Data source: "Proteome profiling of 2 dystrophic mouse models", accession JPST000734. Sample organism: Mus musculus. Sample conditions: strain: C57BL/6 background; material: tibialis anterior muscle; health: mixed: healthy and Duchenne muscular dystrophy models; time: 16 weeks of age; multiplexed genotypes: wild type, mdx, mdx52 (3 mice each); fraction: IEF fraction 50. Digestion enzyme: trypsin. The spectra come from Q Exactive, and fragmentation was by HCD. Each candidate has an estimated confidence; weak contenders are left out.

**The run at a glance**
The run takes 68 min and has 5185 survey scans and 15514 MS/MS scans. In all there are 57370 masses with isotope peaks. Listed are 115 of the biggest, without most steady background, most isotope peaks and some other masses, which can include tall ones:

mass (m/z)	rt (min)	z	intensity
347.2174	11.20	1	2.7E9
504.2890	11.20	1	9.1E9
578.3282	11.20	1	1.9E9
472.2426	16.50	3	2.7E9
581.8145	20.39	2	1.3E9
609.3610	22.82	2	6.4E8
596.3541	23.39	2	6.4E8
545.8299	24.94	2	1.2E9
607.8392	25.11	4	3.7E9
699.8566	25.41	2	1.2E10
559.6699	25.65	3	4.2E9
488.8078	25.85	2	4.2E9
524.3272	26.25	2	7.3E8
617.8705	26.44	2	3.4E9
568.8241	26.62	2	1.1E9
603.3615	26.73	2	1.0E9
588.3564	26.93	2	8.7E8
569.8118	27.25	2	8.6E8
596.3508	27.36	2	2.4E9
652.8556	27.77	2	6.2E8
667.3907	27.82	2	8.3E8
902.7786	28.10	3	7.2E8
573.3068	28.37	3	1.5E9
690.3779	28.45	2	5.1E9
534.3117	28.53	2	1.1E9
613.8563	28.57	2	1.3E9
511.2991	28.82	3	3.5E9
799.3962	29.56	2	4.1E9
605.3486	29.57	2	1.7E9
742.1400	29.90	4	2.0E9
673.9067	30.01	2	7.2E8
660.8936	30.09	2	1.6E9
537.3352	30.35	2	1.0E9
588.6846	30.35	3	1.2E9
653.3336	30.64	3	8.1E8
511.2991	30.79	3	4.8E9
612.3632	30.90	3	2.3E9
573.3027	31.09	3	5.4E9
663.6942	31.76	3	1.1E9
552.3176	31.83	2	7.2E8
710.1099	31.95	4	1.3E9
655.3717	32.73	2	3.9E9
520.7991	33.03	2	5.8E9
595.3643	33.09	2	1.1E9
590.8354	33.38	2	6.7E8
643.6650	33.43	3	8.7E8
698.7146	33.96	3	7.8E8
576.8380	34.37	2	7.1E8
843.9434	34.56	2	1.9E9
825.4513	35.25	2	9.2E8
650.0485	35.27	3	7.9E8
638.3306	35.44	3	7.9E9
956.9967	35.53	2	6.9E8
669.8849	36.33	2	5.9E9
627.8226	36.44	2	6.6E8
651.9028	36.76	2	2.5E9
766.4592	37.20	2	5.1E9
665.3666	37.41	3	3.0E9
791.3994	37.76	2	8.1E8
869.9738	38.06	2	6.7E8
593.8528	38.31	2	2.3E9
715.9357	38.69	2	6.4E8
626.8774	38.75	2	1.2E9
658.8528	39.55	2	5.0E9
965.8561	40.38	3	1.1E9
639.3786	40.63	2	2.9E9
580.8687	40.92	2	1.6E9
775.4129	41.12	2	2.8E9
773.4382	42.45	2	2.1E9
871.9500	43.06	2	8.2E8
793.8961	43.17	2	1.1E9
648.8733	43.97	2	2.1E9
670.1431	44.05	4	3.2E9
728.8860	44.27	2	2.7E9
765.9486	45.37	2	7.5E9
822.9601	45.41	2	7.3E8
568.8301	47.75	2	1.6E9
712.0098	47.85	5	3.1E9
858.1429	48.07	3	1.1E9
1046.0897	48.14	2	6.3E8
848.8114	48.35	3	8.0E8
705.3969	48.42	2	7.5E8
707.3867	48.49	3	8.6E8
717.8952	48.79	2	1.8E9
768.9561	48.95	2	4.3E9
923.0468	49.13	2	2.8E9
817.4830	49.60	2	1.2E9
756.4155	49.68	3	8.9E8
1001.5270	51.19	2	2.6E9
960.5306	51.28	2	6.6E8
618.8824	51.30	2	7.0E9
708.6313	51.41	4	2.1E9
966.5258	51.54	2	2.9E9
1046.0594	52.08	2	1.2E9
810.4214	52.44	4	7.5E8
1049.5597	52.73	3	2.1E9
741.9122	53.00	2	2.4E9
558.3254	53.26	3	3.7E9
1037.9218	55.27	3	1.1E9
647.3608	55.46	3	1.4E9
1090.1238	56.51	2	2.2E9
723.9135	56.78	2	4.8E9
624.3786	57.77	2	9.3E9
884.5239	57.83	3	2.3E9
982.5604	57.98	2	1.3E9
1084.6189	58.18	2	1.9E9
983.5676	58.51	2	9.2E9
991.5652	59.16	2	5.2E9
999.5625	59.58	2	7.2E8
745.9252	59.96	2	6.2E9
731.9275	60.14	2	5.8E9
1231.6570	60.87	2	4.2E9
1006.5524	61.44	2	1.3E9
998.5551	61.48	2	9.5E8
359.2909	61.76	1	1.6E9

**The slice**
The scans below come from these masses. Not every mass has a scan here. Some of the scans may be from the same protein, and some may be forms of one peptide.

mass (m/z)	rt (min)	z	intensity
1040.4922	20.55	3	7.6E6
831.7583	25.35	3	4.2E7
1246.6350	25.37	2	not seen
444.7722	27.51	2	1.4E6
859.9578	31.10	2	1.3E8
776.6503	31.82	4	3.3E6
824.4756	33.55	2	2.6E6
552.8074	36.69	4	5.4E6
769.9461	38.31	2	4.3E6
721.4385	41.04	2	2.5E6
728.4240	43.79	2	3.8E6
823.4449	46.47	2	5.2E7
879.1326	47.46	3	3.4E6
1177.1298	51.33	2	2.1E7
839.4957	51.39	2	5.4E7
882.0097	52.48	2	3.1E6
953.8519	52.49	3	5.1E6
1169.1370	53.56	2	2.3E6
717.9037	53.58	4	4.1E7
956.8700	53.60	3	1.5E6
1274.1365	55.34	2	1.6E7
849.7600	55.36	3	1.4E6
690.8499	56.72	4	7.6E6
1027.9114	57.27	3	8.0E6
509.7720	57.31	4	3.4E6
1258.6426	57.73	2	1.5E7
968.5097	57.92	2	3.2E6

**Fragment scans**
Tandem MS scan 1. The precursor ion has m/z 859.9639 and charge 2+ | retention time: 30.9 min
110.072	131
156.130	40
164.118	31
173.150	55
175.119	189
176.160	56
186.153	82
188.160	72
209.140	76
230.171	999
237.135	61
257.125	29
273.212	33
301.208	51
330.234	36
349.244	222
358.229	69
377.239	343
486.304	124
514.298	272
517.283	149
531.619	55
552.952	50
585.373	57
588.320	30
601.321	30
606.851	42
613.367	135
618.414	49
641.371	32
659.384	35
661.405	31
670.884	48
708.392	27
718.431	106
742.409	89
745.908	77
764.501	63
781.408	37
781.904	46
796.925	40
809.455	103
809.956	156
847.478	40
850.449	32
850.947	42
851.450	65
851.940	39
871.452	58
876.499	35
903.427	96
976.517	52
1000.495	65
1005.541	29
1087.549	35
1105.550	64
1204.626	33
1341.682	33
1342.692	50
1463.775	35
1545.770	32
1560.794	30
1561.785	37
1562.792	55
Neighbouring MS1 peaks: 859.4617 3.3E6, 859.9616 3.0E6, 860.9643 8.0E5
Assignment: (tmt)-FHVEEEGK(succ)GK(tmt) at M+1 (90%)
Ions assigned: 230.171 cleaved tag; 377.239 b1; 514.298 b2; 349.244 a1; 613.367 b3; 110.072 immonium H; 486.304 a2; 718.431 y4; 742.409 b4; 1000.495 b6; 851.450 p-NH3^2+ iso1; 1105.550 y7; 871.452 b5; 585.373 a3; 976.517 y6; 1342.692 y9 iso1; 850.947 p-NH3^2+; 847.478 y5; 1087.549 y7-H2O; 1341.682 y9; 1204.626 y8; 661.405 y3

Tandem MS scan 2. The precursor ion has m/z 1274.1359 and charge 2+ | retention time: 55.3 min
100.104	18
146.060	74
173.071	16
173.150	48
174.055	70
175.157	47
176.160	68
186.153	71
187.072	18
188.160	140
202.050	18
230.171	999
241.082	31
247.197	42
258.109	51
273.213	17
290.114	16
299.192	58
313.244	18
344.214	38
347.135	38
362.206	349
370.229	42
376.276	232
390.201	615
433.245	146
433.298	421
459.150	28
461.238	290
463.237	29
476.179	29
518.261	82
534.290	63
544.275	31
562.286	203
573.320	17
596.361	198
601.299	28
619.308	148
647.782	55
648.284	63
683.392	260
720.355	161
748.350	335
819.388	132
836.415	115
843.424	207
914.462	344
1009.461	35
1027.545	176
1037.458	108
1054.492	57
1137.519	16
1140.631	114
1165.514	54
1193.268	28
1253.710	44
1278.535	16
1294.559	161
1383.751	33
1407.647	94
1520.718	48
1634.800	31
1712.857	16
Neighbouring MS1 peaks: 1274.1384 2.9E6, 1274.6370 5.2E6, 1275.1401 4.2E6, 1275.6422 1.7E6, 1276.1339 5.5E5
Assignment: (tmt)-C(cam)ATGEAW(diox)QEILLAC(cam)SYGK(tmt) (90%)
Ions assigned: 230.171 cleaved tag; 390.201 b1; 433.298 y2; 362.206 a1; 914.462 y6; 748.350 b5; 461.238 b2; 683.392 y4; 376.276 y1; 843.424 y5; 562.286 b3; 596.361 y3; 1027.545 y7; 720.355 a5; 1294.559 b9; 619.308 b4; 433.245 a2; 819.388 b6; 1140.631 y8; 1037.458 b7; 1407.647 b10; 534.290 a3; 1165.514 b8; 258.109 int QE; 1520.718 b11; 1253.710 y9; 347.135 int W(diox)Q; 1009.461 a7; 544.275 b3-H2O; 476.179 int W(diox)QE; 601.299 b4-H2O; 187.072 int GE; 290.114 int AW(diox); 1137.519 a8

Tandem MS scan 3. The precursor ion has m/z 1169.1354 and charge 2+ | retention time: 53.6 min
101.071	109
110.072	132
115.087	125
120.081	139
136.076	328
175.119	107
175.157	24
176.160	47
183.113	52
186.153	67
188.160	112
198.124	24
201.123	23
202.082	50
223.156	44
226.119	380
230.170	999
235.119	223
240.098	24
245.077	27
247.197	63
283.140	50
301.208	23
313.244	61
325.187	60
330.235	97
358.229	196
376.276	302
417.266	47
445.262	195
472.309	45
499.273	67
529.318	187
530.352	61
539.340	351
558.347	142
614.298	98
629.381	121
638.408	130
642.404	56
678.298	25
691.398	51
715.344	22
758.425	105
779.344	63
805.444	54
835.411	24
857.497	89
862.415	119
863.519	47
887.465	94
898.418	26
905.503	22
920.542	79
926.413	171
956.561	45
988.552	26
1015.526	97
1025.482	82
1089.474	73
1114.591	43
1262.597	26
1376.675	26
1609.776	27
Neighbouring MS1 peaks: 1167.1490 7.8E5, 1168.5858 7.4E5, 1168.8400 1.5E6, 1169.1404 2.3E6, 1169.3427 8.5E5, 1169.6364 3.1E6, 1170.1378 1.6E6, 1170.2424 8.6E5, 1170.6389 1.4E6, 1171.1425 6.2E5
Assignment: (tmt)-QSLAEEQVTAFVNK(tmt)PSM (99%)
Ions assigned: 230.170 cleaved tag; 358.229 b1; 445.262 b2; 558.347 b3; 120.081 immonium F; 629.381 b4; 101.071 immonium Q; 758.425 b5; 1015.526 b7; 330.235 a1; 887.465 b6; 530.352 a3; 805.444 y5; 691.398 y4; 417.266 a2; 1114.591 b8

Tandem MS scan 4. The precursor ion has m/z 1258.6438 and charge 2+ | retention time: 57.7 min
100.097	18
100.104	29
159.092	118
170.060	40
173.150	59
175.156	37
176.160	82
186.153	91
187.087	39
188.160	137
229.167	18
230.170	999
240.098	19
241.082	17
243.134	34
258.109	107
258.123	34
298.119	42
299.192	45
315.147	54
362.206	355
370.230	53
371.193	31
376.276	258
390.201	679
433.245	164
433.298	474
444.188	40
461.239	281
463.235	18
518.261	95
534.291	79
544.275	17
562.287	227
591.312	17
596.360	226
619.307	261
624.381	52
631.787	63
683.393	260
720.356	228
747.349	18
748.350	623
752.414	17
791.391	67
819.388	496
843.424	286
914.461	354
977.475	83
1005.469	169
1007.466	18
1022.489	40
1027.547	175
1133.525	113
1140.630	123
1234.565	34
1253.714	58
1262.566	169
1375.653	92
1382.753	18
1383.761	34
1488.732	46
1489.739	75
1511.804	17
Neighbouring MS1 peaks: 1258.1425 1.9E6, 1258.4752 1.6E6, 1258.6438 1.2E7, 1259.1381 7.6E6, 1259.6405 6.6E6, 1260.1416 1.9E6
Assignment: (tmt)-C(cam)ATGEAWQEILLAC(cam)SYGK(tmt) at M+1 (99%)
Ions assigned: 230.170 cleaved tag; 390.201 b1; 748.350 b5; 819.388 b6; 433.298 y2; 362.206 a1; 914.461 y6; 843.424 y5; 461.239 b2; 619.307 b4; 683.393 y4; 376.276 y1; 720.356 a5; 562.287 b3; 596.360 y3; 1027.547 y7; 1005.469 b7; 1262.566 b9; 433.245 a2; 1140.630 y8; 159.092 immonium W; 1133.525 b8; 258.109 int QE; 1375.653 b10; 977.475 a7; 534.291 a3; 1489.739 b11 iso1; 791.391 a6; 1253.714 y9; 315.147 int WQ; 1488.732 b11; 444.188 int WQE; 258.123 int AW; 1383.761 y10 iso1; 1234.565 a9; 243.134 int EI; 371.193 int QEI; 240.098 int QE-H2O; 1382.753 y10; 591.312 a4; 544.275 b3-H2O

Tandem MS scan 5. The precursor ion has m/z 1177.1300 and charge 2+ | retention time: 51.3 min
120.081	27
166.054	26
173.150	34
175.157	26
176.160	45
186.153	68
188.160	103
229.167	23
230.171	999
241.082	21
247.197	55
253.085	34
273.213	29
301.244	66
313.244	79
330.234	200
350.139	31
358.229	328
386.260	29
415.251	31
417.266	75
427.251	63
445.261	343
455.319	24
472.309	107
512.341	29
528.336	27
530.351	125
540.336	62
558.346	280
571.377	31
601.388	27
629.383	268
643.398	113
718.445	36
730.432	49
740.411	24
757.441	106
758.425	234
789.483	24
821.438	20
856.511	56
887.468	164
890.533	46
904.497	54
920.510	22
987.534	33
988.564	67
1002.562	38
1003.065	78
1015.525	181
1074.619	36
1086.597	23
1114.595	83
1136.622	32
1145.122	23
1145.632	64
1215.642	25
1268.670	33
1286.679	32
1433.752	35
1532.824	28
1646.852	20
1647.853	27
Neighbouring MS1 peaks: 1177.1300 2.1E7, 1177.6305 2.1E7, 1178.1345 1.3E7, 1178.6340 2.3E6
Against scan 3, the neutral mass is about 15.99 Da heavier. The peaks in common include that scan's b1, b2, b3, b4, b5, b6, b7 and b8. Shifted by that mass: scan 3's y5 to 821.438.
Assignment: (tmt)-QSLAEEQVTAFVNK(tmt)PSM(ox) (99%)
Ions assigned: 230.171 cleaved tag; 445.261 b2; 358.229 b1; 558.346 b3; 629.383 b4; 758.425 b5; 330.234 a1; 1015.525 b7; 887.468 b6; 530.351 a3; 643.398 y4-CH4SO; 472.309 int NK(tmt); 757.441 y5-CH4SO; 1114.595 b8; 1003.065 b14^2+ iso1; 417.266 a2; 427.251 b2-H2O; 540.336 b3-H2O; 856.511 y6-CH4SO; 730.432 a5; 1002.562 b14^2+; 1074.619 y8-CH4SO; 718.445 int FVNK(tmt); 1433.752 b11; 253.085 y2; 1268.670 b10-H2O; 987.534 a7; 1286.679 b10; 350.139 y3; 571.377 int VNK(tmt); 1532.824 b12; 120.081 immonium F; 1647.853 b13 iso1; 601.388 a4; 166.054 y1; 1215.642 b9; 740.411 b5-H2O; 455.319 int K(tmt)P; 1086.597 a8; 1145.122 p-CH4SO^2+; 920.510 y6; 821.438 y5; 1646.852 b13

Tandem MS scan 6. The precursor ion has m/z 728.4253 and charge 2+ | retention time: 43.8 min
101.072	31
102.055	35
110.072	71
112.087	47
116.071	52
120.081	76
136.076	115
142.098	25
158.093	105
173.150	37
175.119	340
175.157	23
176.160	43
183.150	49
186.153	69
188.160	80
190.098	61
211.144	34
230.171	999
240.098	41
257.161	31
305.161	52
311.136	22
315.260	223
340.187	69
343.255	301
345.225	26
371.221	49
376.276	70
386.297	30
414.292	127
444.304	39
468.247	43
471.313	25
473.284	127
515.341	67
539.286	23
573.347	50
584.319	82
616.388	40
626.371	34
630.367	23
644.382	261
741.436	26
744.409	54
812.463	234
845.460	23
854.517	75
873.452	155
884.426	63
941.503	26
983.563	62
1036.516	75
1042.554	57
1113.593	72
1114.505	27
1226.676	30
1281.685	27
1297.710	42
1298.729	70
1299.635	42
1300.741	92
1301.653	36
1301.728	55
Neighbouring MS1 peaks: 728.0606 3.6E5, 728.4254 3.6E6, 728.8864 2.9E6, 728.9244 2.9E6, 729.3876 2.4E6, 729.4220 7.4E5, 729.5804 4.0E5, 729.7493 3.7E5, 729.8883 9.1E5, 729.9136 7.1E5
Assignment: (tmt)-LATEPLEQAVR (99%)
Ions assigned: 230.171 cleaved tag; 175.119 y1; 343.255 b1; 644.382 b4; 812.463 y7; 315.260 a1; 414.292 b2; 473.284 y4; 158.093 y1-NH3; 584.319 y5-H2O; 854.517 b6; 1113.593 y10; 340.187 int EPL; 515.341 b3; 983.563 b7; 1042.554 y9; 183.150 int PL-CO; 112.087 immonium R-NH3; 468.247 int PLEQ; 616.388 a4; 102.055 immonium E; 626.371 b4-H2O; 211.144 int PL; 101.072 immonium Q; 257.161 y2-NH3; 386.297 a2; 741.436 b5; 941.503 y8; 345.225 y3; 539.286 int PLEQA
Likely also present: (tmt)-LTEGNEYVFR, 2+, precursor 728.89. Ions: 444.304 b2; 573.347 b3; 630.367 b4; 744.409 b5; 873.452 b6; 884.426 y7; 1036.516 b7

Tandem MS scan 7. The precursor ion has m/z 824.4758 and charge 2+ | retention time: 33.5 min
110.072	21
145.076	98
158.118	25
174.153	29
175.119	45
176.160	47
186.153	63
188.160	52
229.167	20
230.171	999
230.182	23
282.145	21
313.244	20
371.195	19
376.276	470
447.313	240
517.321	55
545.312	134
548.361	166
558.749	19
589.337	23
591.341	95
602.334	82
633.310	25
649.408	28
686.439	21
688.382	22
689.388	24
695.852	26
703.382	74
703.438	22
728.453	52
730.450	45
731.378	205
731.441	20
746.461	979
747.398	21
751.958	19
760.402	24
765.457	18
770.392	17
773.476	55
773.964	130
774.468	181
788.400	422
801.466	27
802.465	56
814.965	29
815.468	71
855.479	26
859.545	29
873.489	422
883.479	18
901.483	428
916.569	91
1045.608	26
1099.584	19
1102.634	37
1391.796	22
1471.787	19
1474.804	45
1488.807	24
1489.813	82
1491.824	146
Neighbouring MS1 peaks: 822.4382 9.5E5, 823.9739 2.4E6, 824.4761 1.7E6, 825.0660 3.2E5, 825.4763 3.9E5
Assignment: (tmt)-SK(succ)GEGIPTTAK(tmt) at M+1 (90%)
Ions assigned: 230.171 cleaved tag; 746.461 y5; 376.276 y1; 901.483 b6; 788.400 b5; 873.489 a6; 447.313 y2; 731.378 b4; 548.361 y3; 545.312 b2; 916.569 y7; 602.334 b3; 703.382 a4; 815.468 p-H2O^2+ iso1; 517.321 a2; 728.453 y5-H2O; 1102.634 y9; 814.965 p-H2O^2+; 859.545 y6; 649.408 y4; 1045.608 y8; 760.402 a5; 371.195 int PTTA; 1099.584 b8; 883.479 b6-H2O; 770.392 b5-H2O

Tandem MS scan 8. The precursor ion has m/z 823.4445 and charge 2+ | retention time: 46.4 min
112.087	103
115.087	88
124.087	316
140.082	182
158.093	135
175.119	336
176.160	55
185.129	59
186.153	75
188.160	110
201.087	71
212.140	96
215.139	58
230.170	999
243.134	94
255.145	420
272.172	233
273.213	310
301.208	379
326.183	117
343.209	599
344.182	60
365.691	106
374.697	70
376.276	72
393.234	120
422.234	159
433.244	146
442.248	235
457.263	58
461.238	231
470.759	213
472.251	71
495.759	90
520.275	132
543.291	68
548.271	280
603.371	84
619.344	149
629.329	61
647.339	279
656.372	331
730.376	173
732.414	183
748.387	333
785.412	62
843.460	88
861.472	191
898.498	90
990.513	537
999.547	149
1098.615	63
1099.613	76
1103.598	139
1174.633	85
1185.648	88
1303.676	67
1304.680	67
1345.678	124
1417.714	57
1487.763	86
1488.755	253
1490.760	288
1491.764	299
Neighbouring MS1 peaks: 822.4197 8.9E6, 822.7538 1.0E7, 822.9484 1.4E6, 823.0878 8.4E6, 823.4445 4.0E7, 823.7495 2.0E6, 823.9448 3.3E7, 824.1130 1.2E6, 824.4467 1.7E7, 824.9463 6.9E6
Assignment: (tmt)-AC(cam)SVTLELAEAPR (99%)
Ions assigned: 230.170 cleaved tag; 343.209 y3; 990.513 b7; 255.145 y2-NH3; 301.208 b1; 175.119 y1; 748.387 b5; 656.372 y6; 273.213 a1; 548.271 b3; 647.339 b4; 272.172 y2; 461.238 b2; 861.472 b6; 730.376 b5-H2O; 619.344 a4; 999.547 y9; 433.244 a2; 1103.598 b8; 158.093 y1-NH3; 520.275 a3; 1345.678 y12; 326.183 y3-NH3; 112.087 immonium R-NH3; 243.134 int LE; 898.498 y8; 843.460 b6-H2O; 1185.648 y11; 1174.633 b9; 1099.613 y10 iso1; 472.251 y4; 201.087 int AE; 543.291 y5; 1304.680 b10 iso1; 1303.676 b10; 1098.615 y10; 785.412 y7; 629.329 b4-H2O; 344.182 int TLE; 185.129 int LA; 215.139 int TL; 457.263 int TLEL

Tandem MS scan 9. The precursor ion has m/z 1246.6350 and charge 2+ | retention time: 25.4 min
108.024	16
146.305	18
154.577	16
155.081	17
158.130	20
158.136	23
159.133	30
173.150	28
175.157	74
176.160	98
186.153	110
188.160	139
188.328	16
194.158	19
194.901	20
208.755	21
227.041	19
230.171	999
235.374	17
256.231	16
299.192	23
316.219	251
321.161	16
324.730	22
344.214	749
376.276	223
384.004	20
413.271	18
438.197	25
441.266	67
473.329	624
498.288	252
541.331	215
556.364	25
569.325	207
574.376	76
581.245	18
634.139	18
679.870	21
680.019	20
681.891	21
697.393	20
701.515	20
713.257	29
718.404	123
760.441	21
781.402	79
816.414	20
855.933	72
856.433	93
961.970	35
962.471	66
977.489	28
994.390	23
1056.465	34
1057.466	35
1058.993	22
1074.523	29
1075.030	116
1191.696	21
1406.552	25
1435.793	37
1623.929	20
Assignment: (tmt)-NPGAPN(deam)C(cam)DK(tmt)TGC(cam)GETPK(tmt) at M+1 (90%)
Ions assigned: 230.171 cleaved tag; 344.214 b1; 473.329 y2; 498.288 b3; 316.219 a1; 376.276 y1; 541.331 a4; 569.325 b4; 718.404 y9^2+; 1075.030 y16^2+ iso1; 856.433 y11^2+ iso1; 781.402 b6; 574.376 y3; 855.933 y11^2+; 441.266 b2; 962.471 y13^2+ iso1; 1435.793 y9; 961.970 y13^2+; 1057.466 b8 iso1; 1056.465 b8; 1074.523 y16^2+; 977.489 y7; 438.197 int PGAPN(deam); 556.364 y3-H2O; 760.441 y5; 413.271 a2; 155.081 int PG

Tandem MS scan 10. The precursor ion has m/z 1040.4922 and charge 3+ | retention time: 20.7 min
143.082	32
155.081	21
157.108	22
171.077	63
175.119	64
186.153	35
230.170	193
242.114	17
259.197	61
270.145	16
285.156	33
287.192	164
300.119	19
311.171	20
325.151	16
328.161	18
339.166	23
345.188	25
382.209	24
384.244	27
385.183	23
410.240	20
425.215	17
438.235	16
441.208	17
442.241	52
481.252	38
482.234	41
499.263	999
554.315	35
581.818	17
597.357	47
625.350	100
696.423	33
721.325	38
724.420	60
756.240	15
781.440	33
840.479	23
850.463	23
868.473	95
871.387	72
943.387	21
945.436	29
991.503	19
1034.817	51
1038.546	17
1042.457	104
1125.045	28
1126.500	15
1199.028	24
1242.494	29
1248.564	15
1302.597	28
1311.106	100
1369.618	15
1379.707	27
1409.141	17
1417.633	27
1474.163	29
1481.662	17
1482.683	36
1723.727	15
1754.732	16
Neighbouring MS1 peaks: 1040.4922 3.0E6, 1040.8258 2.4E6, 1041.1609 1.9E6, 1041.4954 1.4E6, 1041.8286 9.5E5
Assignment: (tmt)-GPP(ox)GAVGSP(ox)GVNGAP(ox)GEAGRDGNP(ox)GSDGPP(ox)GR (70%)
Ions assigned: 499.263 y5; 230.170 cleaved tag; 287.192 b1; 1042.457 y11; 1311.106 b27^2+; 625.350 b5; 868.473 b8; 871.387 y9; 175.119 y1; 171.077 int P(ox)G; 259.197 a1; 724.420 b6; 442.241 y4; 1034.817 p-NH3^3+; 597.357 a5; 482.234 y5-NH3; 721.325 y15^2+; 554.315 b4; 781.440 b7; 696.423 a6; 285.156 int GAVG; 143.082 int P(ox)G-CO; 1125.045 b23^2+; 1302.597 b27-NH3^2+; 384.244 b2; 1379.707 b14; 345.188 y3; 840.479 a8; 339.166 int PP(ox)GA; 850.463 b8-H2O; 157.108 y1-H2O; 155.081 int GP; 300.119 int P(ox)GE; 328.161 y3-NH3; 1038.546 b10; 441.208 int P(ox)GVNG; 425.215 y4-NH3; 242.114 int P(ox)GA; 270.145 int P(ox)GV; 325.151 int GPP(ox)G; 438.235 int PP(ox)GAV; 1723.727 y18-NH3; 1126.500 y24^2+

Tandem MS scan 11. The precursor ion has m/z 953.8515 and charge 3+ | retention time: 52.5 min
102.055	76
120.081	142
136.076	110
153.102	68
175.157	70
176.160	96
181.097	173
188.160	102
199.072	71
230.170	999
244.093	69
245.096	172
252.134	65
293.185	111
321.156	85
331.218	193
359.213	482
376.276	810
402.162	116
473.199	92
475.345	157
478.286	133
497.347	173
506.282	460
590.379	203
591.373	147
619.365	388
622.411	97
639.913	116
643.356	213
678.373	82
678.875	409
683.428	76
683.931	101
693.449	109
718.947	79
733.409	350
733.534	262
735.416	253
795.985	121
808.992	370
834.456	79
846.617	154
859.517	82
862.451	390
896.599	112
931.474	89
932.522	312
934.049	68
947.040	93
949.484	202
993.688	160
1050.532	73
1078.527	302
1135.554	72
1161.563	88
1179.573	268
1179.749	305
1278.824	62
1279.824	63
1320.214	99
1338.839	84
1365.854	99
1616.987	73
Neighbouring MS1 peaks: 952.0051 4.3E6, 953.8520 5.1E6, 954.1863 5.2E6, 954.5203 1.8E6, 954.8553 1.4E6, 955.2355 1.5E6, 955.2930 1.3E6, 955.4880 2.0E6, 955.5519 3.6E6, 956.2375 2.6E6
Assignment: (tmt)-EFLNESETPM(ox)ASVGEFLK(tmt)K(tmt) (99%)
Ions assigned: 230.170 cleaved tag; 376.276 y1; 359.213 b1; 506.282 b2; 862.451 b5; 619.365 b3; 733.409 b4; 932.522 p-CH4SO^3+; 1179.749 y6; 1078.527 b7; 1179.573 b8; 733.534 y2; 590.379 y6^2+; 949.484 b6; 331.218 a1; 497.347 y4^2+; 245.096 int PM(ox); 993.688 y4; 846.617 y3; 591.373 a3; 120.081 immonium F; 478.286 a2; 639.913 y7^2+; 683.931 y8^2+ iso1; 1365.854 y8; 947.040 y13-H2O^2+; 931.474 b6-H2O; 1161.563 b8-H2O; 718.947 y9^2+; 834.456 a5; 102.055 immonium E; 683.428 y8^2+; 1616.987 y11-CH4SO; 1050.532 a7; 244.093 int NE; 1279.824 y7 iso1; 1278.824 y7

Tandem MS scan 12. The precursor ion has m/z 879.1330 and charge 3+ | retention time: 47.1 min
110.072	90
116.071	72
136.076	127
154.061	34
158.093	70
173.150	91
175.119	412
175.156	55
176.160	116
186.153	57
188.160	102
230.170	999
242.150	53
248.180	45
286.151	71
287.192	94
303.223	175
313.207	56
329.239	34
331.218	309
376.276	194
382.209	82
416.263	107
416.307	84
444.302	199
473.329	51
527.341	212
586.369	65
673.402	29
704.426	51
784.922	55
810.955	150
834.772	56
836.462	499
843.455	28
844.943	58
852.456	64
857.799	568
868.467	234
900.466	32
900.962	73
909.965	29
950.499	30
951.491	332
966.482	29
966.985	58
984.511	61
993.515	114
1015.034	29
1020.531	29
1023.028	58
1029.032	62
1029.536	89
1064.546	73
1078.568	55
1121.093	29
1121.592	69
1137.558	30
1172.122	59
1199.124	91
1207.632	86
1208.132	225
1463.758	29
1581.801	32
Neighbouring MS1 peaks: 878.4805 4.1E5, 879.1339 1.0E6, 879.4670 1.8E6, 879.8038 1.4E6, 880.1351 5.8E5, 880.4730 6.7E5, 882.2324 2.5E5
Assignment: (tmt)-TLM(ox)LNED(-h2o)K(tmt)PADDYSAVLQR (75%) / (tmt)-TLM(ox)LNEDK(tmt)PAD(-h2o)DYSAVLQR (10%)
Ions assigned (top candidate): 230.170 cleaved tag; 857.799 p-CH4SO^3+; 836.462 y7; 175.119 y1; 951.491 y8; 331.218 b1; 527.341 b3-CH4SO; 444.302 b2; 303.223 a1; 136.076 immonium Y; 416.263 y3; 416.307 a2; 900.962 y14-NH3^2+; 286.151 y2-NH3; 158.093 y1-NH3; 586.369 y5; 1023.028 y16^2+; 966.985 y15^2+ iso1; 844.943 y13^2+; 704.426 b4; 900.466 b12^2+; 1137.558 y10; 673.402 y6; 966.482 y15^2+

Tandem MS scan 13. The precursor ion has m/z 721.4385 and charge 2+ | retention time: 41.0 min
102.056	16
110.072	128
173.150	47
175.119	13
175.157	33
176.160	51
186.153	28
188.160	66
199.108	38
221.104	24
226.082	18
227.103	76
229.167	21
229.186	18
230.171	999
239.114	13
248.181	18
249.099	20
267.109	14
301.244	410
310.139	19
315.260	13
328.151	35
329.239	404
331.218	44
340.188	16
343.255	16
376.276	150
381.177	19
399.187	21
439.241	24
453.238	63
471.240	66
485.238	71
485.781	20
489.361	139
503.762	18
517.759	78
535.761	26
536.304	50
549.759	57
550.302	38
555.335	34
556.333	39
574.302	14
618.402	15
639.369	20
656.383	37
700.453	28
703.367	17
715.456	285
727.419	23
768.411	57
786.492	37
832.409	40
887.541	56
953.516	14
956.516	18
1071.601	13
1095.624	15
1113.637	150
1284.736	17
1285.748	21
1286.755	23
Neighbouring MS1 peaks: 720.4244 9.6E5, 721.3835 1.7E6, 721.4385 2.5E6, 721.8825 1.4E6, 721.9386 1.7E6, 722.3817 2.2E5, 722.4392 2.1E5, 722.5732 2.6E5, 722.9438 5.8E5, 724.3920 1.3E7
Assignment: (tmt)-VPETAPELK(tmt) (99%)
Ions assigned: 230.171 cleaved tag; 301.244 a1; 329.239 b1; 715.456 y4; 1113.637 y8; 376.276 y1; 489.361 y2; 227.103 int PE; 887.541 y6; 199.108 int PE-CO; 786.492 y5; 656.383 b4; 328.151 int PET; 555.335 b3; 727.419 b5; 399.187 int PETA; 310.139 int PET-H2O; 102.056 immonium E; 340.188 int PEL; 1095.624 y8-H2O; 618.402 y3; 953.516 b7

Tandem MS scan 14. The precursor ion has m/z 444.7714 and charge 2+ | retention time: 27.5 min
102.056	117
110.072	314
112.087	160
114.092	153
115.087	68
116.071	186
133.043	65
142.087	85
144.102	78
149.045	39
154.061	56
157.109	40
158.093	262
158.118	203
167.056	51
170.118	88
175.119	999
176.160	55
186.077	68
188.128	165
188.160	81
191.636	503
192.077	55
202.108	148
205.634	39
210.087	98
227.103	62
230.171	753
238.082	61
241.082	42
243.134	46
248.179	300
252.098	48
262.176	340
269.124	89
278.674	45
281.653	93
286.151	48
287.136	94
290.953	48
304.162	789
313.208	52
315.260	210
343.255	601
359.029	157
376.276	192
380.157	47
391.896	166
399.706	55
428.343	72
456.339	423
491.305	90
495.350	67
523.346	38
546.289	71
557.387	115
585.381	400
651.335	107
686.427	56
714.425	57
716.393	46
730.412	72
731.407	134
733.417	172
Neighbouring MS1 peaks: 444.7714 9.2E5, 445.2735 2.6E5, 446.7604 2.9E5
Assignment: (tmt)-IIGNSVG (85%)
Ions assigned: 230.171 cleaved tag; 343.255 b1; 456.339 b2; 315.260 a1; 428.343 a2; 546.289 y6; 495.350 b3-H2O; 714.425 b5

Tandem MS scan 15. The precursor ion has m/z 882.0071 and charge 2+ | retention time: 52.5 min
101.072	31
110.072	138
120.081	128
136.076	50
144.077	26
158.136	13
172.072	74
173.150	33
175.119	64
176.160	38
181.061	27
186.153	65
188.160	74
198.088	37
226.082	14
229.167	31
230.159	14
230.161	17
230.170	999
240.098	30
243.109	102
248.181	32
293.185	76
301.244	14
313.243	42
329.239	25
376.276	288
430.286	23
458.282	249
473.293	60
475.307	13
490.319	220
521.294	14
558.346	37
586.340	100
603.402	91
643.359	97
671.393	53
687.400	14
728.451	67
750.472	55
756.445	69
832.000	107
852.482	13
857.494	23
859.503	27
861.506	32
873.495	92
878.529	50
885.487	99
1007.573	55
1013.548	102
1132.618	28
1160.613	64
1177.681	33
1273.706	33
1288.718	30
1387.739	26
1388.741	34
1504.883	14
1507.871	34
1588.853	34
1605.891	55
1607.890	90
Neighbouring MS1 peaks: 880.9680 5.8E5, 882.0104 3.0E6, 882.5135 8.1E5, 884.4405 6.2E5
Assignment: (tmt)-K(succ)QGLEQFINK(tmt) (90%)
Ions assigned: 230.170 cleaved tag; 376.276 y1; 458.282 b1; 490.319 y2; 120.081 immonium F; 1013.548 b6; 586.340 b2; 885.487 b5; 643.359 b3; 873.495 p-NH3^2+; 603.402 y3; 756.445 b4; 728.451 a4; 1160.613 b7; 473.293 y2-NH3; 750.472 y4; 1007.573 y6; 878.529 y5; 558.346 a2; 1388.741 b9 iso1; 1273.706 b8; 1177.681 y8; 861.506 y5-NH3; 101.072 immonium Q; 1288.718 y9-NH3; 1132.618 a7; 1387.739 b9; 430.286 a1; 857.494 a5

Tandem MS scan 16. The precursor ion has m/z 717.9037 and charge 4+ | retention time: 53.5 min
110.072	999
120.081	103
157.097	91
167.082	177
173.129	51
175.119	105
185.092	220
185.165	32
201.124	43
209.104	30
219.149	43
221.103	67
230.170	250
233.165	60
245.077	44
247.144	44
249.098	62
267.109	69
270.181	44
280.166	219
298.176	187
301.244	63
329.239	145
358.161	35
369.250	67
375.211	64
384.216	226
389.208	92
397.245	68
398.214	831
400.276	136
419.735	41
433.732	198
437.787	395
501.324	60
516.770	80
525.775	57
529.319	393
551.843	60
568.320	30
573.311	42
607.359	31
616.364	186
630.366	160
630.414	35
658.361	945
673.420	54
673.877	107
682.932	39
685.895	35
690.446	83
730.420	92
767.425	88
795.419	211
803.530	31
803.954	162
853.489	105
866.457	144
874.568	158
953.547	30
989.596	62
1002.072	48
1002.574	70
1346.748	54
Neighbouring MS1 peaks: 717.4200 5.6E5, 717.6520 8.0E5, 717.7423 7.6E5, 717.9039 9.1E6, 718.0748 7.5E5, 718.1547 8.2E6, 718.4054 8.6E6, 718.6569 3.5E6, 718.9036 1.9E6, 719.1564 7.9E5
Assignment: (tmt)-VAEEHAPSIVFIDEIDAIGTK(tmt)R (99%)
Ions assigned: 110.072 immonium H; 658.361 b4; 398.214 b5^2+; 437.787 y6^2+; 529.319 b3; 230.170 cleaved tag; 185.092 int PS; 280.166 int PSI-H2O; 795.419 b5; 433.732 b6^2+; 298.176 int PSI; 616.364 y9^2+; 167.082 int PS-H2O; 803.954 y12^2+; 630.366 a4; 874.568 y6; 329.239 b1; 866.457 b6; 400.276 b2; 673.877 y10^2+; 175.119 y1; 853.489 y13^2+; 120.081 immonium F; 389.208 b5-H2O^2+; 730.420 y11^2+; 157.097 int PS-CO; 767.425 a5; 690.446 y4; 516.770 b8-H2O^2+; 1002.574 y16^2+ iso1; 267.109 int EH; 397.245 int PSIV; 301.244 a1; 249.098 int EH-H2O; 989.596 y7; 501.324 a3; 551.843 y8^2+; 525.775 b8^2+; 673.420 y4-NH3; 1346.748 y10; 173.129 int SI-CO; 1002.072 y16^2+; 247.144 int VF; 245.077 int DE; 201.124 int SI; 219.149 int VF-CO; 573.311 b9-H2O^2+; 358.161 int IDE; 803.530 y5; 607.359 y9-H2O^2+; 209.104 int HA; 953.547 y15^2+

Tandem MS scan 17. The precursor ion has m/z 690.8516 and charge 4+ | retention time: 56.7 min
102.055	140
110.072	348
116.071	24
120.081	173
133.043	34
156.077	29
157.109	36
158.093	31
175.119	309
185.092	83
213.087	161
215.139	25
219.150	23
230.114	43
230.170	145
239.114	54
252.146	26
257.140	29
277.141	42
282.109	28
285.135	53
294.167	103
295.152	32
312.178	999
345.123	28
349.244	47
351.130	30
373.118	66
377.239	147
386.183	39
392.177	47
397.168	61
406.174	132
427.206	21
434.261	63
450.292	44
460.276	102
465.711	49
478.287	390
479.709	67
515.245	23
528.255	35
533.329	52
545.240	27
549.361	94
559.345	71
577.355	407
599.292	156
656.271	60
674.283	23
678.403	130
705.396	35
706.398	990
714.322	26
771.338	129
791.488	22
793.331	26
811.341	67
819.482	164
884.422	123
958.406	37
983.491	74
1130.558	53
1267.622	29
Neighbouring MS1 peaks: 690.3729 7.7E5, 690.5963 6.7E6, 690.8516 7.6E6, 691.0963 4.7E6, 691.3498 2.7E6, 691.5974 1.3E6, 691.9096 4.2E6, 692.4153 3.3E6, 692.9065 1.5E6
Assignment: (tmt)-FTVELPDC(cam)SLTHFVLGDATDHR at M+1 (99%)
Ions assigned: 312.178 y2; 706.398 b4; 577.355 b3; 478.287 b2; 110.072 immonium H; 175.119 y1; 120.081 immonium F; 819.482 b5; 213.087 int PD; 599.292 y5; 377.239 b1; 230.170 cleaved tag; 102.055 immonium E; 678.403 a4; 771.338 y7; 884.422 y8; 294.167 y2-H2O; 460.276 b2-H2O; 549.361 a3; 185.092 int PD-CO; 983.491 y9; 559.345 b3-H2O; 373.118 int PDC(cam); 239.114 int TH; 285.135 int HF; 1130.558 y10; 349.244 a1; 450.292 a2; 386.183 int THF; 157.109 y1-H2O; 528.255 y4; 133.043 immonium C(cam); 295.152 y2-NH3; 158.093 y1-NH3; 1267.622 y11; 257.140 int HF-CO; 714.322 y6; 215.139 int LT; 674.283 int PDC(cam)SLT; 791.488 a5; 427.206 y3

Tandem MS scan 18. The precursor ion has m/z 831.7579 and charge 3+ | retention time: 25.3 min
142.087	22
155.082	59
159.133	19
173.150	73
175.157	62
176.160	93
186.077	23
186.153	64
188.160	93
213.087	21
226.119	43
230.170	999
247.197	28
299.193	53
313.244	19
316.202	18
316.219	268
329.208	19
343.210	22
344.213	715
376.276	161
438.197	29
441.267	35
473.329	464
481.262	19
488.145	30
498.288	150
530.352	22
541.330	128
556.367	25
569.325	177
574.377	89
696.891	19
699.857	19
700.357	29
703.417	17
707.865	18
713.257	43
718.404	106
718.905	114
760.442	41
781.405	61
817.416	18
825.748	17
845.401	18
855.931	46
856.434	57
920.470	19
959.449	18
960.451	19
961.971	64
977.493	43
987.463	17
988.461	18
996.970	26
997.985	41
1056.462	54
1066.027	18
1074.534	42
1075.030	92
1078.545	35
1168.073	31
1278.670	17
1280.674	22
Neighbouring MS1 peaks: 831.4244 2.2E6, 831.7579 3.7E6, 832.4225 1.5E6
Assignment: (tmt)-NPGAPN(deam)C(cam)DK(tmt)TGC(cam)GETPK(tmt) at M+2 (90%)
Ions assigned: 230.170 cleaved tag; 344.213 b1; 473.329 y2; 316.219 a1; 569.325 b4; 376.276 y1; 498.288 b3; 541.330 a4; 718.905 y9^2+ iso1; 718.404 y9^2+; 1075.030 y16^2+ iso1; 574.377 y3; 961.971 y13^2+; 781.405 b6; 155.082 int PG; 856.434 y11^2+ iso1; 1056.462 b8; 855.931 y11^2+; 226.119 int PGA; 977.493 y7; 1074.534 y16^2+; 760.442 y5; 441.267 b2; 1078.545 y8; 488.145 int PN(deam)C(cam)D; 438.197 int PGAPN(deam); 556.367 y3-H2O; 343.210 y4-H2O^2+; 213.087 int PN(deam); 920.470 y6; 481.262 b3-NH3; 959.449 b14^2+; 845.401 int PN(deam)C(cam)DK(tmt); 703.417 y4

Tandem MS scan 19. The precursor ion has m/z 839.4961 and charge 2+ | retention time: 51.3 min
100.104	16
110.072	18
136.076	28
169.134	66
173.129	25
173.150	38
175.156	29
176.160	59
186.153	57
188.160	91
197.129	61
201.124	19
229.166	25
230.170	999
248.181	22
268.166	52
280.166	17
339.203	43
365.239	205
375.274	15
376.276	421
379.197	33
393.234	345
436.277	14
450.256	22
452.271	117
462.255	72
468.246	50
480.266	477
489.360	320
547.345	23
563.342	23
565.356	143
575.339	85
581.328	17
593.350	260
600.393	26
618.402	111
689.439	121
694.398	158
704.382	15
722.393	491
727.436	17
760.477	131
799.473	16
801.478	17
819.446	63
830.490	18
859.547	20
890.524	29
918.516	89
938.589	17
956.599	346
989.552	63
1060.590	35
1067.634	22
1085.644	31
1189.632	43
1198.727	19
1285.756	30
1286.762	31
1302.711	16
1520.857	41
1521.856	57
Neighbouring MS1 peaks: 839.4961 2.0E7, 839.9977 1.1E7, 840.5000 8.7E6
Assignment: (tmt)-YSLEPVAAELK(tmt) (99%)
Ions assigned: 230.170 cleaved tag; 722.393 b4; 480.266 b2; 376.276 y1; 956.599 y7; 393.234 b1; 489.360 y2; 593.350 b3; 365.239 a1; 694.398 a4; 565.356 a3; 760.477 y5; 689.439 y4; 452.271 a2; 618.402 y3; 918.516 b6; 575.339 b3-H2O; 462.255 b2-H2O; 169.134 int PV-CO; 989.552 b7; 819.446 b5; 197.129 int PV; 268.166 int PVA; 468.246 int PVAAE; 339.203 int PVAA; 1189.632 b9; 1060.590 b8; 1286.762 y10 iso1; 1085.644 y8; 1285.756 y10; 890.524 a6; 136.076 immonium Y; 600.393 y3-H2O; 173.129 int SL-CO; 1067.634 y8-H2O; 859.547 y6; 1198.727 y9; 201.124 int SL; 830.490 p-H2O^2+; 581.328 int PVAAEL; 938.589 y7-H2O; 1302.711 b10; 704.382 b4-H2O

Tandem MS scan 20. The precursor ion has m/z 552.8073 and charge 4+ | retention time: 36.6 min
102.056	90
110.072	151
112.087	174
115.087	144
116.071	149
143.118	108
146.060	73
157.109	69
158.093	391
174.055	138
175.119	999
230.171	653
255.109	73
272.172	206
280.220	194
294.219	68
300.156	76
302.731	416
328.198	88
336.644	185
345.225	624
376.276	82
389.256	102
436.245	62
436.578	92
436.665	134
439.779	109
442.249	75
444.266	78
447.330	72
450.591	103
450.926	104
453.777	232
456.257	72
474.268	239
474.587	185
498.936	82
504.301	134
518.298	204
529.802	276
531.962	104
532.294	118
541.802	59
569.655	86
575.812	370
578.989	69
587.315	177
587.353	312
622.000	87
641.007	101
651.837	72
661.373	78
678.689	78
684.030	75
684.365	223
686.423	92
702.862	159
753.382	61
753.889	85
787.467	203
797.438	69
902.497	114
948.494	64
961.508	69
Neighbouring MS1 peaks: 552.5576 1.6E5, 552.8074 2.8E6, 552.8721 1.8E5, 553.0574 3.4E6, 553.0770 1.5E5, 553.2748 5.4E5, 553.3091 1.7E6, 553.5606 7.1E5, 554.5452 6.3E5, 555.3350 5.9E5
Assignment: (tmt)-K(tmt)W(kyn)EEDRDTVIEGLR (90%)
Ions assigned: 175.119 y1; 230.171 cleaved tag; 345.225 y3; 158.093 y1-NH3; 575.812 b5^2+; 587.353 y5; 529.802 y9^2+; 474.268 y4; 453.777 b3^2+; 518.298 b4^2+; 787.467 y7; 474.587 b7^3+; 587.315 y10^2+; 112.087 immonium R-NH3; 702.862 b7-NH3^2+; 902.497 y8; 389.256 b2^2+; 641.007 b12^3+; 436.578 b6^3+ iso1; 686.423 y6; 102.056 immonium E; 328.198 y3-NH3; 622.000 b11^3+; 753.889 b8-NH3^2+ iso1; 300.156 int IEG; 651.837 y11^2+; 456.257 y4-H2O; 157.109 y1-H2O; 578.989 b10^3+; 294.219 b1^2+; 436.245 b6^3+; 753.382 b8-NH3^2+

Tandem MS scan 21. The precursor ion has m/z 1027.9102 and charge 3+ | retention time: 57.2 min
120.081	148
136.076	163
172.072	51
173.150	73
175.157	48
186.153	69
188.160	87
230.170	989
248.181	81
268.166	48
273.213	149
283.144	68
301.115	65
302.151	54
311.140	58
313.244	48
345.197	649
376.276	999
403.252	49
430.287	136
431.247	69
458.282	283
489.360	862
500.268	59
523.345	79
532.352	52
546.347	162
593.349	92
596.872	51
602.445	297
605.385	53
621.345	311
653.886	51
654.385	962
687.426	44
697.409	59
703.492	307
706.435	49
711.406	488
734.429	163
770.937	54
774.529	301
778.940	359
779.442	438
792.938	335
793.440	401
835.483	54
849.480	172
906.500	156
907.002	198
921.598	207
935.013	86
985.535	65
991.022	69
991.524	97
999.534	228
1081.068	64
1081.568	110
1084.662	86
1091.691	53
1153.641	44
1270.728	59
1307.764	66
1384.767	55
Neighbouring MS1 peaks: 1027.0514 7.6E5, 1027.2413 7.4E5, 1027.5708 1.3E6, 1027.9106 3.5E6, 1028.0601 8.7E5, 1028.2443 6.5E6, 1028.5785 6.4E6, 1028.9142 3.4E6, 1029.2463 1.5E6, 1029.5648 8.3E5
Assignment: (tmt)-DLYLK(tmt)TDNYINGEYFATIIK(tmt) (99%)
Ions assigned: 376.276 y1; 230.170 cleaved tag; 654.385 b7^2+; 489.360 y2; 345.197 b1; 711.406 b8^2+; 793.440 b9^2+ iso1; 792.938 b9^2+; 621.345 b3; 703.492 y4; 774.529 y5; 602.445 y3; 458.282 b2; 999.534 b13^2+; 921.598 y6; 907.002 b11^2+ iso1; 849.480 b10^2+; 734.429 b4; 136.076 immonium Y; 546.347 b5^2+; 906.500 b11^2+; 120.081 immonium F; 430.287 a2; 1081.568 b14^2+ iso1; 991.524 b13-NH3^2+ iso1; 593.349 a3; 1084.662 y7; 935.013 b12^2+; 991.022 b13-NH3^2+; 283.144 int YF-CO; 1307.764 b7; 301.115 int NGE; 1081.068 b14^2+; 1270.728 y9; 311.140 int YF; 1384.767 y10; 1091.691 b5; 596.872 b6^2+; 172.072 int NG; 706.435 a4; 687.426 int LK(tmt)TD

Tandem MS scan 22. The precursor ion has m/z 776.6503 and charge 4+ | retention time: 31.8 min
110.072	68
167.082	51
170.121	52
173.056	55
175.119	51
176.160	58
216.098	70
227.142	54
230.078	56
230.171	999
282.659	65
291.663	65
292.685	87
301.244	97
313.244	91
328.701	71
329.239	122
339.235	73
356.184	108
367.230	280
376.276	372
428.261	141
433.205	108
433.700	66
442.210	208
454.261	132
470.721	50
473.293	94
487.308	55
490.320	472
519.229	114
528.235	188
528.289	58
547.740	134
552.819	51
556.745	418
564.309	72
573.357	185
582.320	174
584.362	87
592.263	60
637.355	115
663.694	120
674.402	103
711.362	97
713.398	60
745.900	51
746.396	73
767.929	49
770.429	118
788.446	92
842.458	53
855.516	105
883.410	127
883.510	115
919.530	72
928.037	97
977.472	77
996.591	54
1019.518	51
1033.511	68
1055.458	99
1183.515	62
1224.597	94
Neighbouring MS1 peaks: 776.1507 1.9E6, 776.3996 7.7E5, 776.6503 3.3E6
Assignment: (tmt)-HSQEGN(deam)GDGAPEK(tmt)EGLLANTM(ox)NK(tmt) at M+2 (65%)
Ions assigned: 230.171 cleaved tag; 490.320 y2; 556.745 b9^2+; 376.276 y1; 367.230 b1; 442.210 b6^2+; 528.235 b8^2+; 573.357 y3-CH4SO; 582.320 b3; 547.740 b9-H2O^2+; 454.261 b2; 883.410 b6; 770.429 int PEK(tmt)EG; 637.355 y3; 883.510 int PEK(tmt)EGL; 519.229 b8-H2O^2+; 433.205 b6-H2O^2+; 356.184 b4^2+; 674.402 y4-CH4SO; 1055.458 b8; 711.362 b4; 473.293 y2-NH3; 1224.597 b20-NH3^2+; 788.446 y5-CH4SO; 584.362 int PEK(tmt); 339.235 a1; 564.309 b3-H2O; 216.098 int SQ; 110.072 immonium H; 1033.511 b16^2+; 433.700 b6-NH3^2+; 291.663 b3^2+; 282.659 b3-H2O^2+; 1183.515 b10; 592.263 b10^2+; 230.078 int GN(deam)G; 487.308 int EK(tmt); 173.056 int GN(deam); 470.721 b7^2+

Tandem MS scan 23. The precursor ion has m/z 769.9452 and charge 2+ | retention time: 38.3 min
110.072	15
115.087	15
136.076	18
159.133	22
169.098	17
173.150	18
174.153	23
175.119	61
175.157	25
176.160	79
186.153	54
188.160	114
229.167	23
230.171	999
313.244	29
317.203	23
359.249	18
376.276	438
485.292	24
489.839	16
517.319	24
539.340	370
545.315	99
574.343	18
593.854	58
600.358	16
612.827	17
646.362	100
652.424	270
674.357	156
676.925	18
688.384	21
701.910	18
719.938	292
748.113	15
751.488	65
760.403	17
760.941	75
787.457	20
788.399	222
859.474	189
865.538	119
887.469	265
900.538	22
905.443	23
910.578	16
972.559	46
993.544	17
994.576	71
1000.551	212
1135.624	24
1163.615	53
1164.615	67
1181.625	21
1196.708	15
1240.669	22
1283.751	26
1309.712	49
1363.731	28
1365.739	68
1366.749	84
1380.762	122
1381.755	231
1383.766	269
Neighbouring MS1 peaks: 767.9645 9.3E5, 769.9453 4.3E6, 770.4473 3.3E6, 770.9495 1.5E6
Assignment: (tmt)-SK(succ)ENVLYK(tmt) (90%)
Ions assigned: 230.171 cleaved tag; 376.276 y1; 539.340 y2; 652.424 y3; 887.469 b5; 788.399 b4; 1000.551 b6; 859.474 a5; 674.357 b3; 865.538 y5; 646.362 a3; 545.315 b2; 760.941 p-H2O^2+; 994.576 y6; 1164.615 b7 iso1; 751.488 y4; 1163.615 b7; 972.559 a6; 517.319 a2; 1135.624 a7; 317.203 b1; 359.249 y1-NH3; 136.076 immonium Y; 760.403 a4

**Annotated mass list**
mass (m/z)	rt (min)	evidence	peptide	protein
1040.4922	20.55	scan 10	(tmt)-GPP(ox)GAVGSP(ox)GVNGAP(ox)GEAGRDGNP(ox)GSDGPP(ox)GR (uncertain)	Col1a2, if the peptide is right
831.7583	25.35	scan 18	(tmt)-NPGAPN(deam)C(cam)DK(tmt)TGC(cam)GETPK(tmt) at M+2	Srl (or a close relative)
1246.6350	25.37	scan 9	(tmt)-NPGAPN(deam)C(cam)DK(tmt)TGC(cam)GETPK(tmt) at M+1	Srl (or a close relative)
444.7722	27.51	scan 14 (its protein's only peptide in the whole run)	(tmt)-IIGNSVG	Scn4a (or a close relative) (rests on one peptide)
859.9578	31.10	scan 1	(tmt)-FHVEEEGK(succ)GK(tmt) at M+1	Pgk1 (or a close relative)
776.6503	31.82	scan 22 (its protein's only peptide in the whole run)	(tmt)-HSQEGN(deam)GDGAPEK(tmt)EGLLANTM(ox)NK(tmt) at M+2 (uncertain)	Scn4a, if the peptide is right (rests on one peptide)
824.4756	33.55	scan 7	(tmt)-SK(succ)GEGIPTTAK(tmt) at M+1	Cacna1s
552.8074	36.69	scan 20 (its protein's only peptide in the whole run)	(tmt)-K(tmt)W(kyn)EEDRDTVIEGLR	Agpat3 (rests on one peptide)
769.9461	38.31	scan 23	(tmt)-SK(succ)ENVLYK(tmt)	Psmc1
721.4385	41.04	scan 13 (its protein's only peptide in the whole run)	(tmt)-VPETAPELK(tmt)	Ubr3 (rests on one peptide)
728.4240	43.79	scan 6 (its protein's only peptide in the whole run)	(tmt)-LATEPLEQAVR	Cars1 (rests on one peptide)
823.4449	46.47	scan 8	(tmt)-AC(cam)SVTLELAEAPR	Speg
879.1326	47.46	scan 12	(tmt)-TLM(ox)LNED(-h2o)K(tmt)PADDYSAVLQR (site uncertain)	Srl (or a close relative)
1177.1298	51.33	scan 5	(tmt)-QSLAEEQVTAFVNK(tmt)PSM(ox)	Jph1
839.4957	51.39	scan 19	(tmt)-YSLEPVAAELK(tmt)	Pgk1
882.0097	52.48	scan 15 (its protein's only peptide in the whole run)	(tmt)-K(succ)QGLEQFINK(tmt)	Snx3 (rests on one peptide)
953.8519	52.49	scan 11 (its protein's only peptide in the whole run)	(tmt)-EFLNESETPM(ox)ASVGEFLK(tmt)K(tmt)	Paox (rests on one peptide)
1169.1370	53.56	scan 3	(tmt)-QSLAEEQVTAFVNK(tmt)PSM	Jph1
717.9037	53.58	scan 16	(tmt)-VAEEHAPSIVFIDEIDAIGTK(tmt)R	Psmc1
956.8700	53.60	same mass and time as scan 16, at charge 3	(tmt)-VAEEHAPSIVFIDEIDAIGTK(tmt)R	Psmc1
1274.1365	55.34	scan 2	(tmt)-C(cam)ATGEAW(diox)QEILLAC(cam)SYGK(tmt)	Cacna1s
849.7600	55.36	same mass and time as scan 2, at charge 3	(tmt)-C(cam)ATGEAW(diox)QEILLAC(cam)SYGK(tmt)	Cacna1s
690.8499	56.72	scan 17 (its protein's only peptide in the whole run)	(tmt)-FTVELPDC(cam)SLTHFVLGDATDHR at M+1	Cmpk2 (rests on one peptide)
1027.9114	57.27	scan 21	(tmt)-DLYLK(tmt)TDNYINGEYFATIIK(tmt)	Ampd1
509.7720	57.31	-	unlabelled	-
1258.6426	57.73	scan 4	(tmt)-C(cam)ATGEAWQEILLAC(cam)SYGK(tmt) at M+1	Cacna1s
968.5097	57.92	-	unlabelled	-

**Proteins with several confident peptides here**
- Scans 1 and 19: 2 peptides of Phosphoglycerate kinase 1 (Pgk1, P09411). These scans cover residues 76-86 and 124-133 of its 417 residues. 1 of the peptides could also come from a close relative.
- Scans 2, 4 and 7: 2 peptides of Voltage-dependent L-type calcium channel subunit alpha-1S (Cacna1s, Q02789). These scans cover residues 709-719 and 1319-1336 of its 1852 residues.
- Scans 9, 12 and 18: 2 peptides of Isoform 2 of Sarcalumenin (Srl, Q7TQ48-1). These scans cover residues 478-496 and 888-904 of its 910 residues. Each could also come from a close relative.
- Scans 16 and 23: 2 peptides of 26S proteasome regulatory subunit 4 (Psmc1, P62192). These scans cover residues 273-294 and 422-429 of its 440 residues.